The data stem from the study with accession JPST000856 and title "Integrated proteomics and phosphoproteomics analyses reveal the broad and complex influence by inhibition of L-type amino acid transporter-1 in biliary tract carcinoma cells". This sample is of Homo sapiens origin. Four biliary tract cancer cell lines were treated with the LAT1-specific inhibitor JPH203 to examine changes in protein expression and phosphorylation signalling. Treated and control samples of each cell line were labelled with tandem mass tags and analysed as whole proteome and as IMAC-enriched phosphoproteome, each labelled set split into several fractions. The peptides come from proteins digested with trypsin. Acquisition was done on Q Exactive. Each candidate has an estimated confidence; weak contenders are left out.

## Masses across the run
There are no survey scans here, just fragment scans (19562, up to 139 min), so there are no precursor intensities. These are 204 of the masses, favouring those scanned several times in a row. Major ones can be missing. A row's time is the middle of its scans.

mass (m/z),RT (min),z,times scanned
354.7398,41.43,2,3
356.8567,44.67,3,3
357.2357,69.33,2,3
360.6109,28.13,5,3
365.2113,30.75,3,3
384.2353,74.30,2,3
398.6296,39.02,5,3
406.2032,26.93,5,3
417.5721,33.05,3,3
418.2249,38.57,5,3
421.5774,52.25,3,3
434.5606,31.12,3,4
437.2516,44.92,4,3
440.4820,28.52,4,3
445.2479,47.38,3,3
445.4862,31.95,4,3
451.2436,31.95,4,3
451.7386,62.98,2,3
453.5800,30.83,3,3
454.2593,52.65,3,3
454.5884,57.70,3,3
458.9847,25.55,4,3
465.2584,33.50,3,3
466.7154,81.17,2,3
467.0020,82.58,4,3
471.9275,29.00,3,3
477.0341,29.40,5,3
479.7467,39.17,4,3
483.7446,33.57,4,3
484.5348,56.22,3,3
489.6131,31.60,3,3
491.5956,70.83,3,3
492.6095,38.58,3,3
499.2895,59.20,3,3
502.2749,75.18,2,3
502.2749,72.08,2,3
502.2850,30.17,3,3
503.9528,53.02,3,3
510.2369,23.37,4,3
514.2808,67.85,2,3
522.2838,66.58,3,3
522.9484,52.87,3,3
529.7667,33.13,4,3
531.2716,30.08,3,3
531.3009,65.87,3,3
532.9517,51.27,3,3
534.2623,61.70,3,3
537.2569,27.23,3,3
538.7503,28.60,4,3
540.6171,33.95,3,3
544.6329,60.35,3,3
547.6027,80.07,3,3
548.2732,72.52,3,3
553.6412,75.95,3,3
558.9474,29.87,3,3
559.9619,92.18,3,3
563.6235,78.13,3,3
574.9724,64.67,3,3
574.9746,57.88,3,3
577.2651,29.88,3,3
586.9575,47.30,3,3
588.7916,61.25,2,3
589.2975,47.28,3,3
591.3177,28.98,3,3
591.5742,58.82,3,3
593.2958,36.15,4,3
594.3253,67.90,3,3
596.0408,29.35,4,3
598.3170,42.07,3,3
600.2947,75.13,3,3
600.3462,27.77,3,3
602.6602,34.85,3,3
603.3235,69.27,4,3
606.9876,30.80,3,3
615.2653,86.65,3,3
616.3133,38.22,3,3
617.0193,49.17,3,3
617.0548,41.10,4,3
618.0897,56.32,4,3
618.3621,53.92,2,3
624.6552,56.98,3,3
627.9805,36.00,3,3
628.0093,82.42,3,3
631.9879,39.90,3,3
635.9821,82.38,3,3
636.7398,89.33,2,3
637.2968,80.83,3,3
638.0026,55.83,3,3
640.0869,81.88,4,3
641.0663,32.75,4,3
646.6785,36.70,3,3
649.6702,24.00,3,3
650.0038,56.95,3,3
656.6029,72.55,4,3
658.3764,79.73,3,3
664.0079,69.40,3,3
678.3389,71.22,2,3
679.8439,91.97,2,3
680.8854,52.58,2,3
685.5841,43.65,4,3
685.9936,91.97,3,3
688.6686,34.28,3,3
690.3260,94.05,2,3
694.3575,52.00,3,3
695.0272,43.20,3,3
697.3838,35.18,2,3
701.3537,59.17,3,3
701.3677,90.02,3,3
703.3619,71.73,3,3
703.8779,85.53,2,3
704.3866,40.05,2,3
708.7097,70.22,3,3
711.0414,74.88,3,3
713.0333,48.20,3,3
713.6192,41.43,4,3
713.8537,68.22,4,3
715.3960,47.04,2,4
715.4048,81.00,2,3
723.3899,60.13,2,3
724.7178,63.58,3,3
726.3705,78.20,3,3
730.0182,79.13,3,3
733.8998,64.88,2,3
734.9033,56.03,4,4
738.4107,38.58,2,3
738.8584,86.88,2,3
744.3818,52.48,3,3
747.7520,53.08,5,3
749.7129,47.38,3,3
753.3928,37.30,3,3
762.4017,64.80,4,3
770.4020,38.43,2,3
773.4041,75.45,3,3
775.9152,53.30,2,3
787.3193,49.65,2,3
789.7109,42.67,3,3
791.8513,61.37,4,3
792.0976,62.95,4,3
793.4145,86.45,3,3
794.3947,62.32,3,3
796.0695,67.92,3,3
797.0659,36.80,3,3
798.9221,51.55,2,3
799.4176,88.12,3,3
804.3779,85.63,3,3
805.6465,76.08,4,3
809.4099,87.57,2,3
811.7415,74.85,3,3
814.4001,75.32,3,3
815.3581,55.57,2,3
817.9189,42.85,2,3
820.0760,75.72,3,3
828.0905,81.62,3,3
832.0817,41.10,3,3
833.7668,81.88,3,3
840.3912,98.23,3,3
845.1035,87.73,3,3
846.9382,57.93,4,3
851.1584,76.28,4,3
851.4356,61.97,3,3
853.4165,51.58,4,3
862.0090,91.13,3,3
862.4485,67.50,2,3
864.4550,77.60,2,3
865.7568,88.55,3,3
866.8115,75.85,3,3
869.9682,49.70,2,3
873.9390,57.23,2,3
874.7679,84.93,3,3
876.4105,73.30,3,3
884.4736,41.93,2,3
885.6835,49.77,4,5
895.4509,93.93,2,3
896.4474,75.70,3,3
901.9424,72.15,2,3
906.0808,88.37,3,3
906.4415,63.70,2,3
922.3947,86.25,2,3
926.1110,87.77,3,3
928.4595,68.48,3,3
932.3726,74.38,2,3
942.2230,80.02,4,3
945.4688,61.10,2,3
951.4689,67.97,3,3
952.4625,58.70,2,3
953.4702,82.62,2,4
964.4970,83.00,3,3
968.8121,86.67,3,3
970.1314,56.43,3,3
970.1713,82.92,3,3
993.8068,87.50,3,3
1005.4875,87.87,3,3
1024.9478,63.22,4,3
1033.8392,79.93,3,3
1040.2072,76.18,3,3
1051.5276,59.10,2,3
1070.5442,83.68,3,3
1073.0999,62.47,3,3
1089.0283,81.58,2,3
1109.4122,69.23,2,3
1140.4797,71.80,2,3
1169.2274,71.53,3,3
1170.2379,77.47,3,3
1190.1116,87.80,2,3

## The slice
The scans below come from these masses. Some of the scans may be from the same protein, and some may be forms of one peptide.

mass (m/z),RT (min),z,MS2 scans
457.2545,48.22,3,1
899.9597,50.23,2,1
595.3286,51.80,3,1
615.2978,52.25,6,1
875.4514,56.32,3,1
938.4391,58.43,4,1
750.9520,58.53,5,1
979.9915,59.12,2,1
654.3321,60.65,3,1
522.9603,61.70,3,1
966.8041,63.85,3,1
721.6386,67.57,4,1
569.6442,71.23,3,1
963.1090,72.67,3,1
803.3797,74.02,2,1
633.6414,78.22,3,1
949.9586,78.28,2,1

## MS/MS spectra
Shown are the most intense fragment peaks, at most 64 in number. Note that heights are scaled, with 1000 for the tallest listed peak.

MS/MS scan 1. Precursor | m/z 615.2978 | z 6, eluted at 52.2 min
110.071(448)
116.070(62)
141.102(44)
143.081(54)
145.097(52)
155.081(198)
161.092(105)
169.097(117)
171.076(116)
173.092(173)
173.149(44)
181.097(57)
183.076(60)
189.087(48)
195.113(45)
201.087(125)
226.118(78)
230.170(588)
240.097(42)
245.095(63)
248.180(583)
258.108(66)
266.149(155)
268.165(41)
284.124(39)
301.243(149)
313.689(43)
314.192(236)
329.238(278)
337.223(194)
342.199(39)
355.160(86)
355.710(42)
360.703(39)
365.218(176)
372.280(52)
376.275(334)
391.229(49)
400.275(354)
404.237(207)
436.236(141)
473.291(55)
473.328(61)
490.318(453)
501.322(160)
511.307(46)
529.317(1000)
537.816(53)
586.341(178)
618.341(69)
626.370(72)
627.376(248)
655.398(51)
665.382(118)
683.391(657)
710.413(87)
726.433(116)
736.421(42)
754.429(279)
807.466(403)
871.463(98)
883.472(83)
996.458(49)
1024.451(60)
Matched peaks:
- 376.275: y(1) +K(tmt)
- 490.318: y(2) +N
- 627.376: y(3) +H
- 314.192: y(3)++
- 871.463: y(5) +PM(ox)
- 436.236: y(5)++
- 618.341: y(9)++
- 473.291: y(2)-NH3
- 710.413: y(4)-CH4SO
- 807.466: y(5)-CH4SO
- 404.237: y(5)-CH4SO++
- 586.341: y(9)-CH4SO++
- 226.118: int(PGA)
- 240.097: int(GAE-H2O)
- 258.108: int(GAE)
- 266.149: int(PPA)
- 268.165: int(PAV)
- 284.124: int(EPG)
- 355.160: int(AEPG)
- 365.218: int(PPAV)
- 110.071: imm H
- 230.170: cleaved tag
Peptide matches:
* (tmt)-ARVAEPGAEATS(ph)STGEESGSEHPPAVPM(ox)HNK(tmt) with an M+2 precursor, 0.10
* (tmt)-ARVAEPGAEATSSTGEES(ph)GSEHPPAVPM(ox)HNK(tmt) with an M+2 precursor, 0.10
* (tmt)-ARVAEPGAEATSS(ph)TGEESGSEHPPAVPM(ox)HNK(tmt) with an M+2 precursor, 0.10
* (tmt)-ARVAEPGAEATSSTGEESGS(ph)EHPPAVPM(ox)HNK(tmt) with an M+2 precursor, 0.10

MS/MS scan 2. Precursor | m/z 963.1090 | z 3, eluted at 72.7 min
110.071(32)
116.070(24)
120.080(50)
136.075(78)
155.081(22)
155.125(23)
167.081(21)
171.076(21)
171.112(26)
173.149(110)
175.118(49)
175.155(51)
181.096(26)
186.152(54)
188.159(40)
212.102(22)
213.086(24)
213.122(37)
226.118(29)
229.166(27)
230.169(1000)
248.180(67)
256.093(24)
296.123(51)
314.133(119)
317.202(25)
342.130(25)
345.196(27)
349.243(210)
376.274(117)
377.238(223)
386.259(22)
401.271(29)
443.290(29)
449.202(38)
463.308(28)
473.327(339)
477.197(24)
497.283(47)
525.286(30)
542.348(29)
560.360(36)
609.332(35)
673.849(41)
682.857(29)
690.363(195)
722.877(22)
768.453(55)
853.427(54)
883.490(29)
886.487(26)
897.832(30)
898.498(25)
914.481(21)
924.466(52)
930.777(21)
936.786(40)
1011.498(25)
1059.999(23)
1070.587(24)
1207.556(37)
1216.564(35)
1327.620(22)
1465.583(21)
Matched peaks:
- 376.274: y(1) +K(tmt)
- 473.327: y(2) +P
- 560.360: y(3) +S
- 377.238: b(1) +(tmt)-F
- 690.363: b(4) +PTD
- 853.427: b(5) +Y
- 924.466: b(6) +A
- 1011.498: b(7) +S
- 542.348: y(3)-H2O
- 1070.587: y(8)-H3PO4
- 609.332: y(9)-H3PO4++
- 673.849: y(10)-H3PO4++
- 349.243: a(1)
- 296.123: int(PTD-H2O)
- 314.133: int(PTD)
- 477.197: int(PTDY)
- 120.080: imm F
- 136.075: imm Y
- 230.169: cleaved tag
Peptide matches:
* (tmt)-FPTDYASTSEDEFGS(ph)NRNSPK(tmt), 0.65
* (tmt)-FPTDYASTSEDEFGSNRNS(ph)PK(tmt), 0.30

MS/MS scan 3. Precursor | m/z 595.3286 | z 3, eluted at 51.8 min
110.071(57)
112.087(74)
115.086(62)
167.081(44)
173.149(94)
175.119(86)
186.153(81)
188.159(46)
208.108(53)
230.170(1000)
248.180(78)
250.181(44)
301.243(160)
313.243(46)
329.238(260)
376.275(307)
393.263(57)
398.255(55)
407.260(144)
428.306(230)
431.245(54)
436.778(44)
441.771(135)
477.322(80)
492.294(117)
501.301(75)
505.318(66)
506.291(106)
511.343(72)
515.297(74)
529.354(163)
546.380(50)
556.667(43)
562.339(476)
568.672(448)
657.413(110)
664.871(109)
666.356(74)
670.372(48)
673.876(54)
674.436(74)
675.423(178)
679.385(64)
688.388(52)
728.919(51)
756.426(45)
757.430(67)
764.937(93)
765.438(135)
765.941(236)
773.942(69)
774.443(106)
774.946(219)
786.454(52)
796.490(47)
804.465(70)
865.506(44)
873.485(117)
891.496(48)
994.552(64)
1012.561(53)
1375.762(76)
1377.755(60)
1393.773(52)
Matched peaks:
- 376.275: y(1) +K(tmt)
- 505.318: y(2) +E
- 562.339: y(3) +G
- 675.423: y(4) +I
- 804.465: y(5) +E
- 329.238: b(1) +(tmt)-V
- 428.306: b(2) +V
- 529.354: b(3) +T
- 657.413: b(4) +Q
- 407.260: b(5)++ +R
- 786.454: y(5)-H2O
- 873.485: y(6)-H3PO4
- 515.297: y(7)-H3PO4++
- 679.385: y(10)-H3PO4++
- 511.343: b(3)-H2O
- 796.490: b(5)-NH3
- 398.255: b(5)-H2O++
- 441.771: b(6)-H3PO4++
- 506.291: b(7)-H3PO4++
- 301.243: a(1)
- 112.087: imm R-NH3
- 230.170: cleaved tag
Peptide matches:
* (tmt)-VVTQRS(ph)EIGEK(tmt), 0.99

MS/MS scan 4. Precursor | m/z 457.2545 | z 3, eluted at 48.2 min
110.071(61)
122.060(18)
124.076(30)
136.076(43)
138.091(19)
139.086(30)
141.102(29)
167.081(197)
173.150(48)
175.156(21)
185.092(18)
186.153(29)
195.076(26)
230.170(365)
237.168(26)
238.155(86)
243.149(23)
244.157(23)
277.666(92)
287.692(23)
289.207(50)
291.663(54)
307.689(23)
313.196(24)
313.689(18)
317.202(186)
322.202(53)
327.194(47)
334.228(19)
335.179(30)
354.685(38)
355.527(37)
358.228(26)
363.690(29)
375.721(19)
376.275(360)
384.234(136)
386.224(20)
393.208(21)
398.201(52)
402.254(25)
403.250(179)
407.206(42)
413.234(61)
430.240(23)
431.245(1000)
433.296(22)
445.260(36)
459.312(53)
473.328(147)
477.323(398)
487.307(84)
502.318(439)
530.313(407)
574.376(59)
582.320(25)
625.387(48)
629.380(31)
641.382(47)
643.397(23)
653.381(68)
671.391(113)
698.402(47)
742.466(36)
Matched peaks:
- 376.275: y(1) +K(tmt)
- 477.323: y(2) +T
- 574.376: y(3) +P
- 287.692: y(3)++
- 317.202: b(1) +(tmt)-S
- 431.245: b(2) +N
- 530.313: b(3) +V
- 629.380: b(4) +V
- 459.312: y(2)-H2O
- 643.397: y(4)-H3PO4
- 322.202: y(4)-H3PO4++
- 742.466: y(5)-H3PO4
- 413.234: b(2)-H2O
- 698.402: b(5)-H3PO4
- 289.207: a(1)
- 403.250: a(2)
- 502.318: a(3)
- 230.170: cleaved tag
Peptide matches:
* (tmt)-SNVVS(ph)PTK(tmt), 0.99

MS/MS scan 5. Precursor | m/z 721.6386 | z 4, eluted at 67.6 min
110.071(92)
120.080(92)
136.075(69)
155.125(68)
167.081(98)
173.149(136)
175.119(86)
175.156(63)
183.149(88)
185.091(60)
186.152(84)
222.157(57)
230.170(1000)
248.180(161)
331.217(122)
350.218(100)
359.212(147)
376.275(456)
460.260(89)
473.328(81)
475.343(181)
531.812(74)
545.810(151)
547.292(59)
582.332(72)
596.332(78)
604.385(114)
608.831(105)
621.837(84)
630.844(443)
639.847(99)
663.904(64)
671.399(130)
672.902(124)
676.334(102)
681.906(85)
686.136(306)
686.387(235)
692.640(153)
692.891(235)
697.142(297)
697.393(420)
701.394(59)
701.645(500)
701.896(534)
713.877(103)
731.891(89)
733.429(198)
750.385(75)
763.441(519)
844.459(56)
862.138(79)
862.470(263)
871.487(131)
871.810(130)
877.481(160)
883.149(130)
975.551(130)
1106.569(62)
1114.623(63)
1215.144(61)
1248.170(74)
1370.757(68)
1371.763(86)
Matched peaks:
- 376.275: y(1) +K(tmt)
- 475.343: y(2) +V
- 604.385: y(3) +E
- 733.429: y(4) +E
- 862.470: y(5) +E
- 975.551: y(6) +I
- 671.399: y(9)++ +PIR
- 763.441: y(11)++ +PS
- 359.212: b(1) +(tmt)-E
- 460.260: b(2) +T
- 547.292: b(3) +S
- 676.334: b(4) +E
- 545.810: b(6)++ +GK(tmt)
- 596.332: b(7)++ +T
- 844.459: y(5)-H2O
- 1114.623: y(7)-NH3
- 630.844: b(8)-H3PO4++
- 331.217: a(1)
- 697.142: prec-H3PO4++++
- 230.170: cleaved tag
- 697.393: prec-H3PO4++++ M+1
Peptide matches:
* (tmt)-ETSEGK(tmt)TS(ph)PSPIRIEEEVK(tmt), 0.95

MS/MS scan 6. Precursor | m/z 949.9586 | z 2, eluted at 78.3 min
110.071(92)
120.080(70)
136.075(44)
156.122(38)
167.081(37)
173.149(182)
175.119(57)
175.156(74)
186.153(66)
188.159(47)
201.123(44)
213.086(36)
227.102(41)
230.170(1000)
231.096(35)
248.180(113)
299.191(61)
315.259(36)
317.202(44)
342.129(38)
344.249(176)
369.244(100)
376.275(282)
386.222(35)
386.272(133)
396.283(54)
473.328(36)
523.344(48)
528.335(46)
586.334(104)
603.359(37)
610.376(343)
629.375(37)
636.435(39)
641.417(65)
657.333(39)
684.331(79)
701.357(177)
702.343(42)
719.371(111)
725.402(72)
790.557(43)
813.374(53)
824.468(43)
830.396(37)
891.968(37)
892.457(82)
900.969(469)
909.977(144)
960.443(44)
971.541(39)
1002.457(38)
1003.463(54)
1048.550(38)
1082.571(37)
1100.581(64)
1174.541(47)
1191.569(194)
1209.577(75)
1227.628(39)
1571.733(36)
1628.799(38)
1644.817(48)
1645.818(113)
Matched peaks:
- 376.275: y(1) +K(tmt)
- 523.344: y(2) +F
- 610.376: y(3) +S
- 725.402: y(4) +D
- 824.468: y(5) +V
- 971.541: y(6) +F
- 1100.581: y(7) +E
- 386.272: b(1) +(tmt)-R
- 1082.571: y(7)-H2O
- 586.334: b(3)-H3PO4
- 701.357: b(4)-H3PO4
- 830.396: b(5)-H3PO4
- 1191.569: b(8)-H3PO4
- 900.969: prec-H3PO4++
- 120.080: imm F
- 230.170: cleaved tag
Peptide matches:
* (tmt)-RMS(ph)DEFVDSFK(tmt), 0.99

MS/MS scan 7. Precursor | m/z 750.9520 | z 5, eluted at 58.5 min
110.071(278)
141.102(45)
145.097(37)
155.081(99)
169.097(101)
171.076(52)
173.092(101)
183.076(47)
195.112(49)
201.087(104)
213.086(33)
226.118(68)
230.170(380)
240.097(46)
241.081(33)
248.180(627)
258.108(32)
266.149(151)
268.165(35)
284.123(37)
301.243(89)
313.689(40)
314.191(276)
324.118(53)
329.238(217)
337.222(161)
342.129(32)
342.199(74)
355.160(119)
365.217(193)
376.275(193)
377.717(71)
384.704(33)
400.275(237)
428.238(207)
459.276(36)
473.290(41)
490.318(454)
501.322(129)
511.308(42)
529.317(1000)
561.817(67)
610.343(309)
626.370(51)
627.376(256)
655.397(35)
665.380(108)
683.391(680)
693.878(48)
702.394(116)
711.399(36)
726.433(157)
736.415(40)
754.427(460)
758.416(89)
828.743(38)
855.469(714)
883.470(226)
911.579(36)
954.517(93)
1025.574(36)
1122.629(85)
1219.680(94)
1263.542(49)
Matched peaks:
- 376.275: y(1) +K(tmt)
- 490.318: y(2) +N
- 627.376: y(3) +H
- 314.191: y(3)++
- 758.416: y(4) +M
- 855.469: y(5) +P
- 428.238: y(5)++
- 1025.574: y(7) +AV
- 1122.629: y(8) +P
- 561.817: y(8)++
- 1219.680: y(9) +P
- 610.343: y(9)++
- 473.290: y(2)-NH3
- 226.118: int(PGA)
- 240.097: int(GAE-H2O)
- 258.108: int(GAE)
- 266.149: int(PPA)
- 268.165: int(PAV)
- 284.123: int(EPG)
- 355.160: int(AEPG)
- 365.217: int(PPAV)
- 110.071: imm H
- 230.170: cleaved tag
Peptide matches:
* (tmt)-ARVAEPGAEATSSTGEES(ph)GS(ph)EHPPAVPMHNK(tmt) with an M+2 precursor, 0.10
* (tmt)-ARVAEPGAEATSS(ph)TGEES(ph)GSEHPPAVPMHNK(tmt) with an M+2 precursor, 0.10
* (tmt)-ARVAEPGAEATS(ph)STGEES(ph)GSEHPPAVPMHNK(tmt) with an M+2 precursor, 0.10
* (tmt)-ARVAEPGAEATSS(ph)TGEESGS(ph)EHPPAVPMHNK(tmt) with an M+2 precursor, 0.10

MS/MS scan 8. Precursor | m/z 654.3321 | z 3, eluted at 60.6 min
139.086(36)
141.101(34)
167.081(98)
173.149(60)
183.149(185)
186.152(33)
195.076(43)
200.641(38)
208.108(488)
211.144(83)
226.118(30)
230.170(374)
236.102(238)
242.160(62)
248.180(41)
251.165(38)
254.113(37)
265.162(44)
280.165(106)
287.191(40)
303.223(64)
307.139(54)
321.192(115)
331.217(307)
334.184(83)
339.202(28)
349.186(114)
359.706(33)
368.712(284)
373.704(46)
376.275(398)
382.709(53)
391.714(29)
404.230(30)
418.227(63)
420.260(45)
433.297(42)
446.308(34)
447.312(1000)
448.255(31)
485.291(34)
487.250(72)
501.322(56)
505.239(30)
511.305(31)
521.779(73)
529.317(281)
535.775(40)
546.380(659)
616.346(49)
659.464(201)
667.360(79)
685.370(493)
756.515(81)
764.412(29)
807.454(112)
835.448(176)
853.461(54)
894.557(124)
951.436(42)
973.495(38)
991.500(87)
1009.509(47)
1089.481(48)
Matched peaks:
- 376.275: y(1) +K(tmt)
- 447.312: y(2) +A
- 546.380: y(3) +V
- 659.464: y(4) +L
- 756.515: y(5) +P
- 331.217: b(1) +(tmt)-T
- 529.317: b(3) +PT
- 616.346: b(4) +S
- 951.436: b(7) +S(ph)PA
- 511.305: b(3)-H2O
- 685.370: b(5)-H3PO4
- 853.461: b(7)-H3PO4
- 303.223: a(1)
- 501.322: a(3)
- 183.149: int(PL-CO)
- 211.144: int(PL)
- 230.170: cleaved tag
Peptide matches:
* (tmt)-TPTSS(ph)PASS(ph)PLVAK(tmt), 0.85
* (tmt)-TPTSS(ph)PAS(ph)SPLVAK(tmt), 0.15

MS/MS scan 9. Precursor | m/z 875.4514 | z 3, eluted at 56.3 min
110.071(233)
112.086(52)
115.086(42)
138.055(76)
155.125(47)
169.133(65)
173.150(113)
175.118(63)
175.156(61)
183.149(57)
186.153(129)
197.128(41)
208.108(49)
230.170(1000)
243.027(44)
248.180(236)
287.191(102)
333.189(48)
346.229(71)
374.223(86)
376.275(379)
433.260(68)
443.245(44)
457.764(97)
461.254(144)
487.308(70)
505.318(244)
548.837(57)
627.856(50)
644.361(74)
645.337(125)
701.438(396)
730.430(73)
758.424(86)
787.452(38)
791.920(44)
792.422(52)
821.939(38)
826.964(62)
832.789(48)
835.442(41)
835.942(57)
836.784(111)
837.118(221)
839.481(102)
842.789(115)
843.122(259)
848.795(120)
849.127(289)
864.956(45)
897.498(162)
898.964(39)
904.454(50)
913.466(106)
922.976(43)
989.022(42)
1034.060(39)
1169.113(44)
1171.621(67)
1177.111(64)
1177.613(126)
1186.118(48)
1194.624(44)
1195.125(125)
Matched peaks:
- 376.275: y(1) +K(tmt)
- 505.318: y(2) +E
- 701.438: y(4) +PV
- 287.191: b(1) +(tmt)-G
- 374.223: b(2) +S
- 461.254: b(3) +S
- 645.337: b(5) +PS
- 758.424: b(6) +I
- 457.764: b(7)++ +R
- 487.308: y(2)-H2O
- 443.245: b(3)-H2O
- 897.498: b(7)-NH3
- 346.229: a(2)
- 433.260: a(3)
- 730.430: a(6)
- 112.086: imm R-NH3
- 230.170: cleaved tag
Peptide matches:
* (tmt)-GSSPSIRPIQGSQGSSS(ph)PVEK(tmt) with an M+1 precursor, 0.55
* (tmt)-GSSPSIRPIQGSQGSS(ph)SPVEK(tmt) with an M+1 precursor, 0.10
* (tmt)-GSSPSIRPIQGSQGS(ph)SSPVEK(tmt) with an M+1 precursor, 0.10
* (tmt)-GSSPSIRPIQGS(ph)QGSSSPVEK(tmt) with an M+1 precursor, 0.05

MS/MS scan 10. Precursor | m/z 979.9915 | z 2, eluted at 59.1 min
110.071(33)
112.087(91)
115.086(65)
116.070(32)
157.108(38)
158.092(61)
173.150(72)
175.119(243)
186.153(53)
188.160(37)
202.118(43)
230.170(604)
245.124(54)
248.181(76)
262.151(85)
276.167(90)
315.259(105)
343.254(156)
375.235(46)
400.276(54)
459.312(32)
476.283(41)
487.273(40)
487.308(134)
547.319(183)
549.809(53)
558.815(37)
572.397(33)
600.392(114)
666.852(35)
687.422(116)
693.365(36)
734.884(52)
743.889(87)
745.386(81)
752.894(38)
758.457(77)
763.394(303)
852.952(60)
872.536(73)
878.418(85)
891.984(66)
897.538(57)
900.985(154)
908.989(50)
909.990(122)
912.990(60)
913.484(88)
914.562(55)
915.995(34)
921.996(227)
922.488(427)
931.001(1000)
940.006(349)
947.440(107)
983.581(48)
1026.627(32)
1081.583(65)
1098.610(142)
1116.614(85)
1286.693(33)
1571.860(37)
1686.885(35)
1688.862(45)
Matched peaks:
- 175.119: y(1) +R
- 262.151: y(2) +S
- 375.235: y(3) +I
- 476.283: y(4) +T
- 547.319: y(5) +A
- 763.394: y(7) +SE
- 878.418: y(8) +D
- 343.254: b(1) +(tmt)-L
- 400.276: b(2) +G
- 487.308: b(3) +S
- 600.392: b(4) +L
- 687.422: b(5) +S
- 758.457: b(6) +A
- 914.562: b(7) +R
- 157.108: y(1)-H2O
- 158.092: y(1)-NH3
- 245.124: y(2)-NH3
- 745.386: y(7)-H2O
- 947.440: y(9)-H3PO4
- 897.538: b(7)-NH3
- 983.581: b(8)-H3PO4
- 1098.610: b(9)-H3PO4
- 549.809: b(9)-H3PO4++
- 693.365: b(12)-H3PO4++
- 743.889: b(13)-H3PO4++
- 1686.885: b(15)-H3PO4
- 315.259: a(1)
- 459.312: a(3)
- 572.397: a(4)
- 931.001: prec-H3PO4++
- 112.087: imm R-NH3
- 230.170: cleaved tag
Peptide matches:
* (tmt)-LGSLSARS(ph)DSEATISR, 0.98

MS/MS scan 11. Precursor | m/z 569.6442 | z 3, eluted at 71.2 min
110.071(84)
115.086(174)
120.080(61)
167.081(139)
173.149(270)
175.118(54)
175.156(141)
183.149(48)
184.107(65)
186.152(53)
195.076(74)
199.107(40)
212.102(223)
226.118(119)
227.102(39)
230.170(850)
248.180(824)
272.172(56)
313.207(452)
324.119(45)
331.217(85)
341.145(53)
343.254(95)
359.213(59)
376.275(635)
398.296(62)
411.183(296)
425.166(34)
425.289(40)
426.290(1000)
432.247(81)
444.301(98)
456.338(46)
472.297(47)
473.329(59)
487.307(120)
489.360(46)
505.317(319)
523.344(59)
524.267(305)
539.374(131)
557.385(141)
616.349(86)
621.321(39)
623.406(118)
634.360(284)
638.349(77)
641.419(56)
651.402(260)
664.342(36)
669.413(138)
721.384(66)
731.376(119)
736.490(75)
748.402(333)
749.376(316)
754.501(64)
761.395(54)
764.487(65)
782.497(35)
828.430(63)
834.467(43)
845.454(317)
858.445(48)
Matched peaks:
- 376.275: y(1) +K(tmt)
- 505.317: y(2) +E
- 634.360: y(3) +E
- 748.402: y(4) +N
- 845.454: y(5) +P
- 411.183: b(1) +(tmt)-T(ph)
- 524.267: b(2) +L
- 621.321: b(3) +P
- 749.376: b(4) +Q
- 487.307: y(2)-H2O
- 616.349: y(3)-H2O
- 828.430: y(5)-NH3
- 426.290: b(2)-H3PO4
- 523.344: b(3)-H3PO4
- 651.402: b(4)-H3PO4
- 764.487: b(5)-H3PO4
- 721.384: a(4)
- 184.107: int(PN-CO)
- 212.102: int(PN)
- 226.118: int(PQ)
- 341.145: int(PNE)
- 230.170: cleaved tag
Peptide matches:
* (tmt)-T(ph)LPQLPNEEK(tmt), 0.99

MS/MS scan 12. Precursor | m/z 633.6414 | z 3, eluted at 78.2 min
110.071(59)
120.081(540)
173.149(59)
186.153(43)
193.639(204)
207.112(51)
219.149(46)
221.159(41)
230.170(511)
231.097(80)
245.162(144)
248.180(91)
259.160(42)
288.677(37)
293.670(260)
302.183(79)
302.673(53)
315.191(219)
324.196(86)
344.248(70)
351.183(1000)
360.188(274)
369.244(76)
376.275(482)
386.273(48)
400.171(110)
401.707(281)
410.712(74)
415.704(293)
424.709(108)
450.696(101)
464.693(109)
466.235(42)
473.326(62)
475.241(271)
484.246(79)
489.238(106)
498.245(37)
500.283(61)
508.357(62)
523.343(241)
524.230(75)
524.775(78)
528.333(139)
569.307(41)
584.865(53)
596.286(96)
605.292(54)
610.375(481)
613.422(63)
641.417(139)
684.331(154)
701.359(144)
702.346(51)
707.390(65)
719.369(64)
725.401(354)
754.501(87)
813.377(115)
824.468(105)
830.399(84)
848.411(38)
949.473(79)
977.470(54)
Same neutral mass as scan 6, at another charge and at about the same time. Recurring here: scan 6's b(1), y(1), y(2), y(3), y(4) and y(5).
Matched peaks:
- 376.275: y(1) +K(tmt)
- 523.343: y(2) +F
- 610.375: y(3) +S
- 725.401: y(4) +D
- 824.468: y(5) +V
- 386.273: b(1) +(tmt)-R
- 193.639: b(1)++
- 259.160: b(2)++ +M
- 400.171: b(4)++ +S(ph)D
- 464.693: b(5)++ +E
- 707.390: y(4)-H2O
- 500.283: b(2)-NH3
- 293.670: b(3)-H3PO4++
- 701.359: b(4)-H3PO4
- 351.183: b(4)-H3PO4++
- 830.399: b(5)-H3PO4
- 415.704: b(5)-H3PO4++
- 977.470: b(6)-H3PO4
- 489.238: b(6)-H3PO4++
- 596.286: b(8)-H3PO4++
- 120.081: imm F
- 230.170: cleaved tag
Peptide matches:
* (tmt)-RMS(ph)DEFVDSFK(tmt), 0.99

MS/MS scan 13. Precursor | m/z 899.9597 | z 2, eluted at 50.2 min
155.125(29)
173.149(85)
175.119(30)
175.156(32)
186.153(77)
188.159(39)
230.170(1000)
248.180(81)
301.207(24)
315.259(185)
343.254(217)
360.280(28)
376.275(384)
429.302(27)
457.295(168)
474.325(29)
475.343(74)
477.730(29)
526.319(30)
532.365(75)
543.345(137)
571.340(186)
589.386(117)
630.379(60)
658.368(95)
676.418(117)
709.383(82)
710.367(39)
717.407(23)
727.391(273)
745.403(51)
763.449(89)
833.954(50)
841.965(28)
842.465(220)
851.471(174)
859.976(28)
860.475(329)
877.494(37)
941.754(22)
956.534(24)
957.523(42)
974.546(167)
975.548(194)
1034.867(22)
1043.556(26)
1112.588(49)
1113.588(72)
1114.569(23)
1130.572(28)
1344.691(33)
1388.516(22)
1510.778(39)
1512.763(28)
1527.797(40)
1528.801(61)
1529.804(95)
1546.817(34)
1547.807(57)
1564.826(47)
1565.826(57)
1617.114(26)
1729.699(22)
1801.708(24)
Matched peaks:
- 376.275: y(1) +K(tmt)
- 475.343: y(2) +V
- 532.365: y(3) +G
- 589.386: y(4) +G
- 676.418: y(5) +S
- 763.449: y(6) +S
- 877.494: y(7) +N
- 974.546: y(8) +P
- 343.254: b(1) +(tmt)-L
- 457.295: b(2) +N
- 571.340: b(3) +N
- 658.368: b(4) +S
- 956.534: y(8)-H2O
- 957.523: y(8)-NH3
- 727.391: b(5)-H3PO4
- 315.259: a(1)
- 429.302: a(2)
- 543.345: a(3)
- 630.379: a(4)
- 230.170: cleaved tag
- 975.548: y(8) M+1
Peptide matches:
* (tmt)-LNNSS(ph)PNSSGGVK(tmt), 0.99

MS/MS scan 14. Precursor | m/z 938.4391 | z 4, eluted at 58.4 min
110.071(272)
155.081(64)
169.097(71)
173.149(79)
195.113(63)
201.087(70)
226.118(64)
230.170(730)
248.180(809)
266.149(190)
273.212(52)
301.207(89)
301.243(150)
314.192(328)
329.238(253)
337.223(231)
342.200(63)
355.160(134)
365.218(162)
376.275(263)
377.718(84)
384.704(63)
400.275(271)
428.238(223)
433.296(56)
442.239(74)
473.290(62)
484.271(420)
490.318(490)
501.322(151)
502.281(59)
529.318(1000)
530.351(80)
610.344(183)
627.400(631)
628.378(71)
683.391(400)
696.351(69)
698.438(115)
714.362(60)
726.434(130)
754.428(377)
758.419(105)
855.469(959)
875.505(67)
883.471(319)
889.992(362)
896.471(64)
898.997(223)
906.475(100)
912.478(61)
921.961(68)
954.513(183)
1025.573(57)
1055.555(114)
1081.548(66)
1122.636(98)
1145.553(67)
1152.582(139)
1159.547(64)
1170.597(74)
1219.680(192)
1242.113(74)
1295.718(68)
Matched peaks:
- 376.275: y(1) +K(tmt)
- 490.318: y(2) +N
- 314.192: y(3)++ +H
- 758.419: y(4) +M
- 855.469: y(5) +P
- 428.238: y(5)++
- 1025.573: y(7) +AV
- 1122.636: y(8) +P
- 1219.680: y(9) +P
- 610.344: y(9)++
- 301.207: b(1) +(tmt)-A
- 473.290: y(2)-NH3
- 273.212: a(1)
- 226.118: int(PGA)
- 266.149: int(PPA)
- 355.160: int(AEPG)
- 365.218: int(PPAV)
- 110.071: imm H
- 230.170: cleaved tag
Peptide matches:
* (tmt)-ARVAEPGAEATS(ph)STGEESGS(ph)EHPPAVPMHNK(tmt) with an M+2 precursor, 0.10
* (tmt)-ARVAEPGAEATS(ph)STGEES(ph)GSEHPPAVPMHNK(tmt) with an M+2 precursor, 0.10
* (tmt)-ARVAEPGAEATSSTGEES(ph)GS(ph)EHPPAVPMHNK(tmt) with an M+2 precursor, 0.05
* (tmt)-ARVAEPGAEATS(ph)S(ph)TGEESGSEHPPAVPMHNK(tmt) with an M+2 precursor, 0.05

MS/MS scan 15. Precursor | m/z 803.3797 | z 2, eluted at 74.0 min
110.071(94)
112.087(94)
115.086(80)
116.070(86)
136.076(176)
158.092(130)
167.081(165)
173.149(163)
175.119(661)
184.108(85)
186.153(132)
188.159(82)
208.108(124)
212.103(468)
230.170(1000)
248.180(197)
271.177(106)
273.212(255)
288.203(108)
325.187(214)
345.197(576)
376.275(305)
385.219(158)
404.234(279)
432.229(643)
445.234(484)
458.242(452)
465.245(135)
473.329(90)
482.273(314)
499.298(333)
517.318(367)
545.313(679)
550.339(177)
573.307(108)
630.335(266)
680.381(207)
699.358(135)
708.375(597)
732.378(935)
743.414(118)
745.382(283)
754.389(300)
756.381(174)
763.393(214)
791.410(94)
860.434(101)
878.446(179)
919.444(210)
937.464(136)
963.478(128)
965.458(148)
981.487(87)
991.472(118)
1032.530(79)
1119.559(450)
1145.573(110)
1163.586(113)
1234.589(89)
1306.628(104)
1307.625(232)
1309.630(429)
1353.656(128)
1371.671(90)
Matched peaks:
- 175.119: y(1) +R
- 288.203: y(2) +L
- 499.298: y(4) +PN
- 630.335: y(5) +M
- 345.197: b(1) +(tmt)-D
- 432.229: b(2) +S
- 545.313: b(3) +L
- 708.375: b(4) +Y
- 158.092: y(1)-NH3
- 271.177: y(2)-NH3
- 385.219: y(3)-NH3
- 482.273: y(4)-NH3
- 699.358: y(6)-H3PO4
- 963.478: y(8)-H3PO4
- 1163.586: y(10)-H3PO4
- 791.410: b(5)-H2O
- 878.446: b(6)-H3PO4
- 404.234: a(2)
- 517.318: a(3)
- 680.381: a(4)
- 754.389: prec-H3PO4++
- 184.108: int(PN-CO)
- 212.103: int(PN)
- 325.187: int(PNL)
- 112.087: imm R-NH3
- 136.076: imm Y
- 230.170: cleaved tag
Peptide matches:
* (tmt)-DSLYTS(ph)MPNLR, 0.95

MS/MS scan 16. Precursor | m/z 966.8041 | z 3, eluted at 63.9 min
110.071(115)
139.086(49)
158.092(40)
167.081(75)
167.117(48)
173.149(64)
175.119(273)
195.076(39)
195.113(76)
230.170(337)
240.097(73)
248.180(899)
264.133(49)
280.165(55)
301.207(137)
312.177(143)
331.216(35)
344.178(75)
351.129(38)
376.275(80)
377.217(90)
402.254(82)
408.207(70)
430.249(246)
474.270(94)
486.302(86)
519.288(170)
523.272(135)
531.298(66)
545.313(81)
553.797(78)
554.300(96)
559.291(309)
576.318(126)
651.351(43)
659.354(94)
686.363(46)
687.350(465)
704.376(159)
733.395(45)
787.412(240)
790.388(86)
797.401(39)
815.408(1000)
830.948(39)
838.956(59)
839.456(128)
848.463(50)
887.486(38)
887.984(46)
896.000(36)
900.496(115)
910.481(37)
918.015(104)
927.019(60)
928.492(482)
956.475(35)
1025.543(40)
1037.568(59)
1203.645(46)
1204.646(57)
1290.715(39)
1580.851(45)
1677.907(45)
Matched peaks: none made
Peptide matches: not identified

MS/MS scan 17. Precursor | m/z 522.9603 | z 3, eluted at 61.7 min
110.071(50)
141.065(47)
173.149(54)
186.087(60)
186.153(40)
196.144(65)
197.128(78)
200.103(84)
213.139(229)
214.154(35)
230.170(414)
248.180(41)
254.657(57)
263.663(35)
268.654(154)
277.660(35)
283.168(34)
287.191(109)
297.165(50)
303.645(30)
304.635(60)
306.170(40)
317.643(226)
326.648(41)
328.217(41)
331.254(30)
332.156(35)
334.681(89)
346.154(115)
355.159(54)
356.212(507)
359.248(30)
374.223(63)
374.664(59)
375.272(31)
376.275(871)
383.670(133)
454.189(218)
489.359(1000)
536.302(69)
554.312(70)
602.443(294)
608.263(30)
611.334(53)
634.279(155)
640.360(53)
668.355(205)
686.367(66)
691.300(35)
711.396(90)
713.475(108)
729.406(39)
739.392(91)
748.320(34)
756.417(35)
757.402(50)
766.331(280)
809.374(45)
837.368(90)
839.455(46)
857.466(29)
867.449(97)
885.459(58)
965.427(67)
Matched peaks:
- 376.275: y(1) +K(tmt)
- 489.359: y(2) +L
- 602.443: y(3) +L
- 287.191: b(1) +(tmt)-G
- 454.189: b(2) +S(ph)
- 766.331: b(6)
- 837.368: b(7) +A
- 965.427: b(8) +Q
- 359.248: y(1)-NH3
- 713.475: y(4)-NH3
- 356.212: b(2)-H3PO4
- 554.312: b(4)-H3PO4
- 634.279: b(4)-H2O
- 611.334: b(5)-H3PO4
- 691.300: b(5)-H2O
- 668.355: b(6)-H3PO4
- 748.320: b(6)-H2O
- 739.392: b(7)-H3PO4
- 867.449: b(8)-H3PO4
- 809.374: a(7)
- 186.087: int(GGA)
- 200.103: int(AQ)
- 230.170: cleaved tag
Peptide matches:
* (tmt)-GS(ph)PTGGAQLLK(tmt), 0.99

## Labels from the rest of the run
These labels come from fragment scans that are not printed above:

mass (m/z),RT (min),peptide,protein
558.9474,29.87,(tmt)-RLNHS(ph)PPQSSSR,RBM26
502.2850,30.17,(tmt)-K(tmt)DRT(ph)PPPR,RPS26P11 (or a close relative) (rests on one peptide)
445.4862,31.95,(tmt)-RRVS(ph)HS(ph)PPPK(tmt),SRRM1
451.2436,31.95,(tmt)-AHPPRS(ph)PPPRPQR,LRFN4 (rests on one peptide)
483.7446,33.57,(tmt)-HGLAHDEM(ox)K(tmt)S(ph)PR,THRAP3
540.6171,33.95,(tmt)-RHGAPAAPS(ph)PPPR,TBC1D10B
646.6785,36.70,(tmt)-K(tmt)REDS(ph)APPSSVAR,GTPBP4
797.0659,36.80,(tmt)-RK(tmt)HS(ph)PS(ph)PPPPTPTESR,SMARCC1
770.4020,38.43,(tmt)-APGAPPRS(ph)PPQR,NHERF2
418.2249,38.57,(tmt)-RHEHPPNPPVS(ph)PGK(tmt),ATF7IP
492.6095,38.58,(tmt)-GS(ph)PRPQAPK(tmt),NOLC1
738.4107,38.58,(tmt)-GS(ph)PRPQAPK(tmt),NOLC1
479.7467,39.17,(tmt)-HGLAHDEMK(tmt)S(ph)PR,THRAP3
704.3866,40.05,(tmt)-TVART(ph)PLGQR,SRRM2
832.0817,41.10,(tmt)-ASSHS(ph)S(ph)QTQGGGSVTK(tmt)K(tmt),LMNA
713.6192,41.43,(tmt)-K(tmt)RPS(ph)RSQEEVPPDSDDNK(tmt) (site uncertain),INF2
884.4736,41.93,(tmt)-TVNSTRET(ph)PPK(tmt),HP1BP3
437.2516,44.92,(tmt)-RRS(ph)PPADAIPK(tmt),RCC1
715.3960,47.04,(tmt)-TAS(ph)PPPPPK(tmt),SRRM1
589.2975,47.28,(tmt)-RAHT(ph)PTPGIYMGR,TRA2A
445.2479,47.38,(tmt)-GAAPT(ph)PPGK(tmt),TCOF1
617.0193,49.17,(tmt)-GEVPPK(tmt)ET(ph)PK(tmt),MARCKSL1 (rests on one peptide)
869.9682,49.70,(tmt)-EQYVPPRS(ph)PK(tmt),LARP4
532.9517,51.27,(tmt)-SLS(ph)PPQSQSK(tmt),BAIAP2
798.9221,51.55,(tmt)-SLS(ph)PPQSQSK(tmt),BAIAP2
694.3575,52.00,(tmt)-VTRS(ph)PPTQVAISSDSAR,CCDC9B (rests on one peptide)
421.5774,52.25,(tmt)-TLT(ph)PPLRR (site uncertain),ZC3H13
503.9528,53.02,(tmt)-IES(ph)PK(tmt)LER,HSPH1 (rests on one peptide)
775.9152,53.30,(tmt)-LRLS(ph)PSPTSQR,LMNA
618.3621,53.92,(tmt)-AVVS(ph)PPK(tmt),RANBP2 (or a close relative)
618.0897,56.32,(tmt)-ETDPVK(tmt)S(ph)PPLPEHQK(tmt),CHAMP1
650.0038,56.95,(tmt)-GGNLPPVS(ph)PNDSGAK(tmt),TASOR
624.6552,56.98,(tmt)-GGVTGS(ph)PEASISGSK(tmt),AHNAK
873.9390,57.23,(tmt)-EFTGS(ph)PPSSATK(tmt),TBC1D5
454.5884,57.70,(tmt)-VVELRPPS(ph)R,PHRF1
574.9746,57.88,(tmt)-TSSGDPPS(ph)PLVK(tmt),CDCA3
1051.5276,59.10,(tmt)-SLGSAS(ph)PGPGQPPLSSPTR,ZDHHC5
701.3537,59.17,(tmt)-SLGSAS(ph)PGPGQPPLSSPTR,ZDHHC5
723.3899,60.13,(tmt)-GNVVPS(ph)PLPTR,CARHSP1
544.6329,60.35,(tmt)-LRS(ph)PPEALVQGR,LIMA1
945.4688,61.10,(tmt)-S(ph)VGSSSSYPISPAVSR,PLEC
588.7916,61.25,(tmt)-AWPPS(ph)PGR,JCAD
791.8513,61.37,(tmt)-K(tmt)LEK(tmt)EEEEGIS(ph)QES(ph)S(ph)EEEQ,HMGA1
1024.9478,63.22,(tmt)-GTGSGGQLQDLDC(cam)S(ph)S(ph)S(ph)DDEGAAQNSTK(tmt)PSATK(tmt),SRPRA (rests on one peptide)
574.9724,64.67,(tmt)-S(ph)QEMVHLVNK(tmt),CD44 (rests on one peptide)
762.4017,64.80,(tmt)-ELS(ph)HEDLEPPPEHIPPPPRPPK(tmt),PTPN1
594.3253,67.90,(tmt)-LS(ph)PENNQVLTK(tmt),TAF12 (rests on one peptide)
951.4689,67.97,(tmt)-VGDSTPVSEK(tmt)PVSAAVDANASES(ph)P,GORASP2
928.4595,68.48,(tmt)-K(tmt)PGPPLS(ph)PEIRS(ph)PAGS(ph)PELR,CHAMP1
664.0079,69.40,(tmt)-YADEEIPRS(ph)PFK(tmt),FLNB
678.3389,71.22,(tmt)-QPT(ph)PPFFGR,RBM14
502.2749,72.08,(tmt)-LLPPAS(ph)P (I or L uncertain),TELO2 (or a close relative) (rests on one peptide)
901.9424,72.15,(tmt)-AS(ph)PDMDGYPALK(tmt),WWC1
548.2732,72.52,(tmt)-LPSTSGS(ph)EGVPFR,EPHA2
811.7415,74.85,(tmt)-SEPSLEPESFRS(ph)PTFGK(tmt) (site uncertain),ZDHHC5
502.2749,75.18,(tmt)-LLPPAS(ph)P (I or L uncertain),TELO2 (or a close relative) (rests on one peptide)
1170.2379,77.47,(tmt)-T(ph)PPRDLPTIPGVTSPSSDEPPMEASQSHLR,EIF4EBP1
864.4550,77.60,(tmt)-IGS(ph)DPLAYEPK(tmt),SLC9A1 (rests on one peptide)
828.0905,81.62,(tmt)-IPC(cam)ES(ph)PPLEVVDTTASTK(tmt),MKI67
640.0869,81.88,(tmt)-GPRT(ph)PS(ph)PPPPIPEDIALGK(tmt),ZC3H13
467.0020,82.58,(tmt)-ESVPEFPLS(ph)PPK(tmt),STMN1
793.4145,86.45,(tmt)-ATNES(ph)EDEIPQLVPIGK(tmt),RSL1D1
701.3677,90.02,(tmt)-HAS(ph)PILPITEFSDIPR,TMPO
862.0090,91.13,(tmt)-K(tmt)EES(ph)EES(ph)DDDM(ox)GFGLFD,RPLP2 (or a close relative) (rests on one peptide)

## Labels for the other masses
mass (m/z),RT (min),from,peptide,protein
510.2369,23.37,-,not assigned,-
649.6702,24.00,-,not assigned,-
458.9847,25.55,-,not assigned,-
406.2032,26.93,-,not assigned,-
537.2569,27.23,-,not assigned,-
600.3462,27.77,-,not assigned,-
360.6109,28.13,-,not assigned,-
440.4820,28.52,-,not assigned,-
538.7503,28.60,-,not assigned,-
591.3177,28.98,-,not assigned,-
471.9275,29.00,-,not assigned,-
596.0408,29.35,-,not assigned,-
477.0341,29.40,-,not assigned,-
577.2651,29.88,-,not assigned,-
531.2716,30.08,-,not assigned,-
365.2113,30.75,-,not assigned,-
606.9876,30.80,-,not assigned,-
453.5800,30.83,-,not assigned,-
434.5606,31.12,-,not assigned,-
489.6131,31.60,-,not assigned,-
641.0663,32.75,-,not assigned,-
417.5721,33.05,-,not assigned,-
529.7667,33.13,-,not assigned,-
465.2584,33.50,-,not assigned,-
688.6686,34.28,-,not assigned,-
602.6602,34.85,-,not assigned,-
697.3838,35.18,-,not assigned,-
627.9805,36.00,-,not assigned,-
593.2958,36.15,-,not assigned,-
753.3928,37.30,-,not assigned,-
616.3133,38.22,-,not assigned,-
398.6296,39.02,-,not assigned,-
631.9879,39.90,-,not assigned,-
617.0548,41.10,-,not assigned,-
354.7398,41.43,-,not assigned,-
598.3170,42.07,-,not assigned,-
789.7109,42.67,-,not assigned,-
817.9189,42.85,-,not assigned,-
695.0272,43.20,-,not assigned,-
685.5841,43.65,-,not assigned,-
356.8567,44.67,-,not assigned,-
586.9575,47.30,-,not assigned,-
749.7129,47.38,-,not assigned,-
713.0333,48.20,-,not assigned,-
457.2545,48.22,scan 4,(tmt)-SNVVS(ph)PTK(tmt),LARP4
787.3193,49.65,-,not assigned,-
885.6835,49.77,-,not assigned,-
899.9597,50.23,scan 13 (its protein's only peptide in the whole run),(tmt)-LNNSS(ph)PNSSGGVK(tmt),ELL2 (rests on one peptide)
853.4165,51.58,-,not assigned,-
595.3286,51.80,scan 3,(tmt)-VVTQRS(ph)EIGEK(tmt),CEP170
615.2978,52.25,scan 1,(tmt)-ARVAEPGAEATS(ph)STGEESGSEHPPAVPM(ox)HNK(tmt) with an M+2 precursor (only a guess),"RRP1B, if the peptide is right"
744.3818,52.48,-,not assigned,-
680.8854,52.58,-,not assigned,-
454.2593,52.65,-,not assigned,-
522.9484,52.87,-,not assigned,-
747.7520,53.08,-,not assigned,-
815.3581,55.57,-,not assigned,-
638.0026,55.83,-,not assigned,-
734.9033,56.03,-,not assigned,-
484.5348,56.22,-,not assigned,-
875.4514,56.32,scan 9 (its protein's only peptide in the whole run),(tmt)-GSSPSIRPIQGSQGSSS(ph)PVEK(tmt) with an M+1 precursor (site uncertain),BAP1 (rests on one peptide)
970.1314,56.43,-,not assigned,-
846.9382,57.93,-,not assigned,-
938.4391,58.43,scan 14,(tmt)-ARVAEPGAEATS(ph)STGEESGS(ph)EHPPAVPMHNK(tmt) with an M+2 precursor (only a guess),"RRP1B, if the peptide is right"
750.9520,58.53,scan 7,(tmt)-ARVAEPGAEATSSTGEES(ph)GS(ph)EHPPAVPMHNK(tmt) with an M+2 precursor (only a guess),"RRP1B, if the peptide is right"
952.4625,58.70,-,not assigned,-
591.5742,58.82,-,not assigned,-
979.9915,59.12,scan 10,(tmt)-LGSLSARS(ph)DSEATISR,CEP170
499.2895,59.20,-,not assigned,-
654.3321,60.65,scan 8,(tmt)-TPTSS(ph)PASS(ph)PLVAK(tmt) (site uncertain),RRP1B
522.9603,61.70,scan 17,(tmt)-GS(ph)PTGGAQLLK(tmt),RRP1B
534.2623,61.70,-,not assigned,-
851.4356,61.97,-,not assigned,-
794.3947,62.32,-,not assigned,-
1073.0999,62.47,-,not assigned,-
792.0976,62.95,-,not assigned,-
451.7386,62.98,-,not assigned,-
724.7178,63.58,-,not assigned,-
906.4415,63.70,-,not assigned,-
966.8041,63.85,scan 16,not assigned,-
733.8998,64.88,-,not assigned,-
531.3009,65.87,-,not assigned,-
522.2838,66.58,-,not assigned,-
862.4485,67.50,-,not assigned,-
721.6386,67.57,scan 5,(tmt)-ETSEGK(tmt)TS(ph)PSPIRIEEEVK(tmt),KAT6B
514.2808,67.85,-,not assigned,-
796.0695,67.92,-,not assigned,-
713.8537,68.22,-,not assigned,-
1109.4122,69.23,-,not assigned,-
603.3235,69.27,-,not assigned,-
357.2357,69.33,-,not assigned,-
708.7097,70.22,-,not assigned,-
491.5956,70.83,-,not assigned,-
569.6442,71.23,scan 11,(tmt)-T(ph)LPQLPNEEK(tmt),CEP170
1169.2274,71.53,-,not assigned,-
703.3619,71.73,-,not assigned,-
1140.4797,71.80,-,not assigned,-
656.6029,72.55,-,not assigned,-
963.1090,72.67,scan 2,(tmt)-FPTDYASTSEDEFGS(ph)NRNSPK(tmt) (site uncertain),CEP170
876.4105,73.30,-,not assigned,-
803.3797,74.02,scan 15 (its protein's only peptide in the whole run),(tmt)-DSLYTS(ph)MPNLR,ADGRL2 (rests on one peptide)
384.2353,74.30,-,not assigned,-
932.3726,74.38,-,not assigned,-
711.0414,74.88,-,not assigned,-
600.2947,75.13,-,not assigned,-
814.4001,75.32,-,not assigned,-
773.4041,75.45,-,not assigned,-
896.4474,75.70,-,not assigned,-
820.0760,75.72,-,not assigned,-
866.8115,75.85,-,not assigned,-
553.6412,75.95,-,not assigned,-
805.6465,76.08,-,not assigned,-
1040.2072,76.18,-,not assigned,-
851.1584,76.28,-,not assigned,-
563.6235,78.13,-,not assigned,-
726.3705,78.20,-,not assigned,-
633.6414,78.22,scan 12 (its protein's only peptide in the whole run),(tmt)-RMS(ph)DEFVDSFK(tmt),BAD (rests on one peptide)
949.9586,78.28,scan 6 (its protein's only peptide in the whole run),(tmt)-RMS(ph)DEFVDSFK(tmt),BAD (rests on one peptide)
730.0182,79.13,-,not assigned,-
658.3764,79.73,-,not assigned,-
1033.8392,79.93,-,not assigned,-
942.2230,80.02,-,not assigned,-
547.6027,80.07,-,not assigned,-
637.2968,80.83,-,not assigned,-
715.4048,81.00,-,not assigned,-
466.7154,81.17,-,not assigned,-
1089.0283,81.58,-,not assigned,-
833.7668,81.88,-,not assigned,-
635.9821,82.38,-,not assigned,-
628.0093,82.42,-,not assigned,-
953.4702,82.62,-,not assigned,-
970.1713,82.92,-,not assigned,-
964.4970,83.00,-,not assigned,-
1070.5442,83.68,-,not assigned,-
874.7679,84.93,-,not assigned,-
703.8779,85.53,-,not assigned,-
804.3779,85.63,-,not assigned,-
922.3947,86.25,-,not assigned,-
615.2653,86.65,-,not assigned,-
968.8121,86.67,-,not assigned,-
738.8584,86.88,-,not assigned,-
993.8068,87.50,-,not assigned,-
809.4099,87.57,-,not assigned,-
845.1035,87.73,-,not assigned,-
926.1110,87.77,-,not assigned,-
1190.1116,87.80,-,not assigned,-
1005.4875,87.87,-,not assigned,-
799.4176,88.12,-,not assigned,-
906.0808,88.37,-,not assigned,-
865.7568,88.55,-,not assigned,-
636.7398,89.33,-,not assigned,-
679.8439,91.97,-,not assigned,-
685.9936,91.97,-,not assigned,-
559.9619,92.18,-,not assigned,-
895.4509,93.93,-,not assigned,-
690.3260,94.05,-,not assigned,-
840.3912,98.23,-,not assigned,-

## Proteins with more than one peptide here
- Scans 2, 3, 10 and 11: 4 peptides of Centrosomal protein of 170 kDa (CEP170, Q5SW79). These scans cover residues 644-653, 662-672, 1158-1173 and 1233-1253 of its 1584 residues.
- Scans 8 and 17: 2 peptides of Ribosomal RNA processing protein 1 homolog B (RRP1B, Q14684). These scans cover residues 512-522 and 728-741 of its 758 residues. Scans 1, 7 and 14 may belong here too.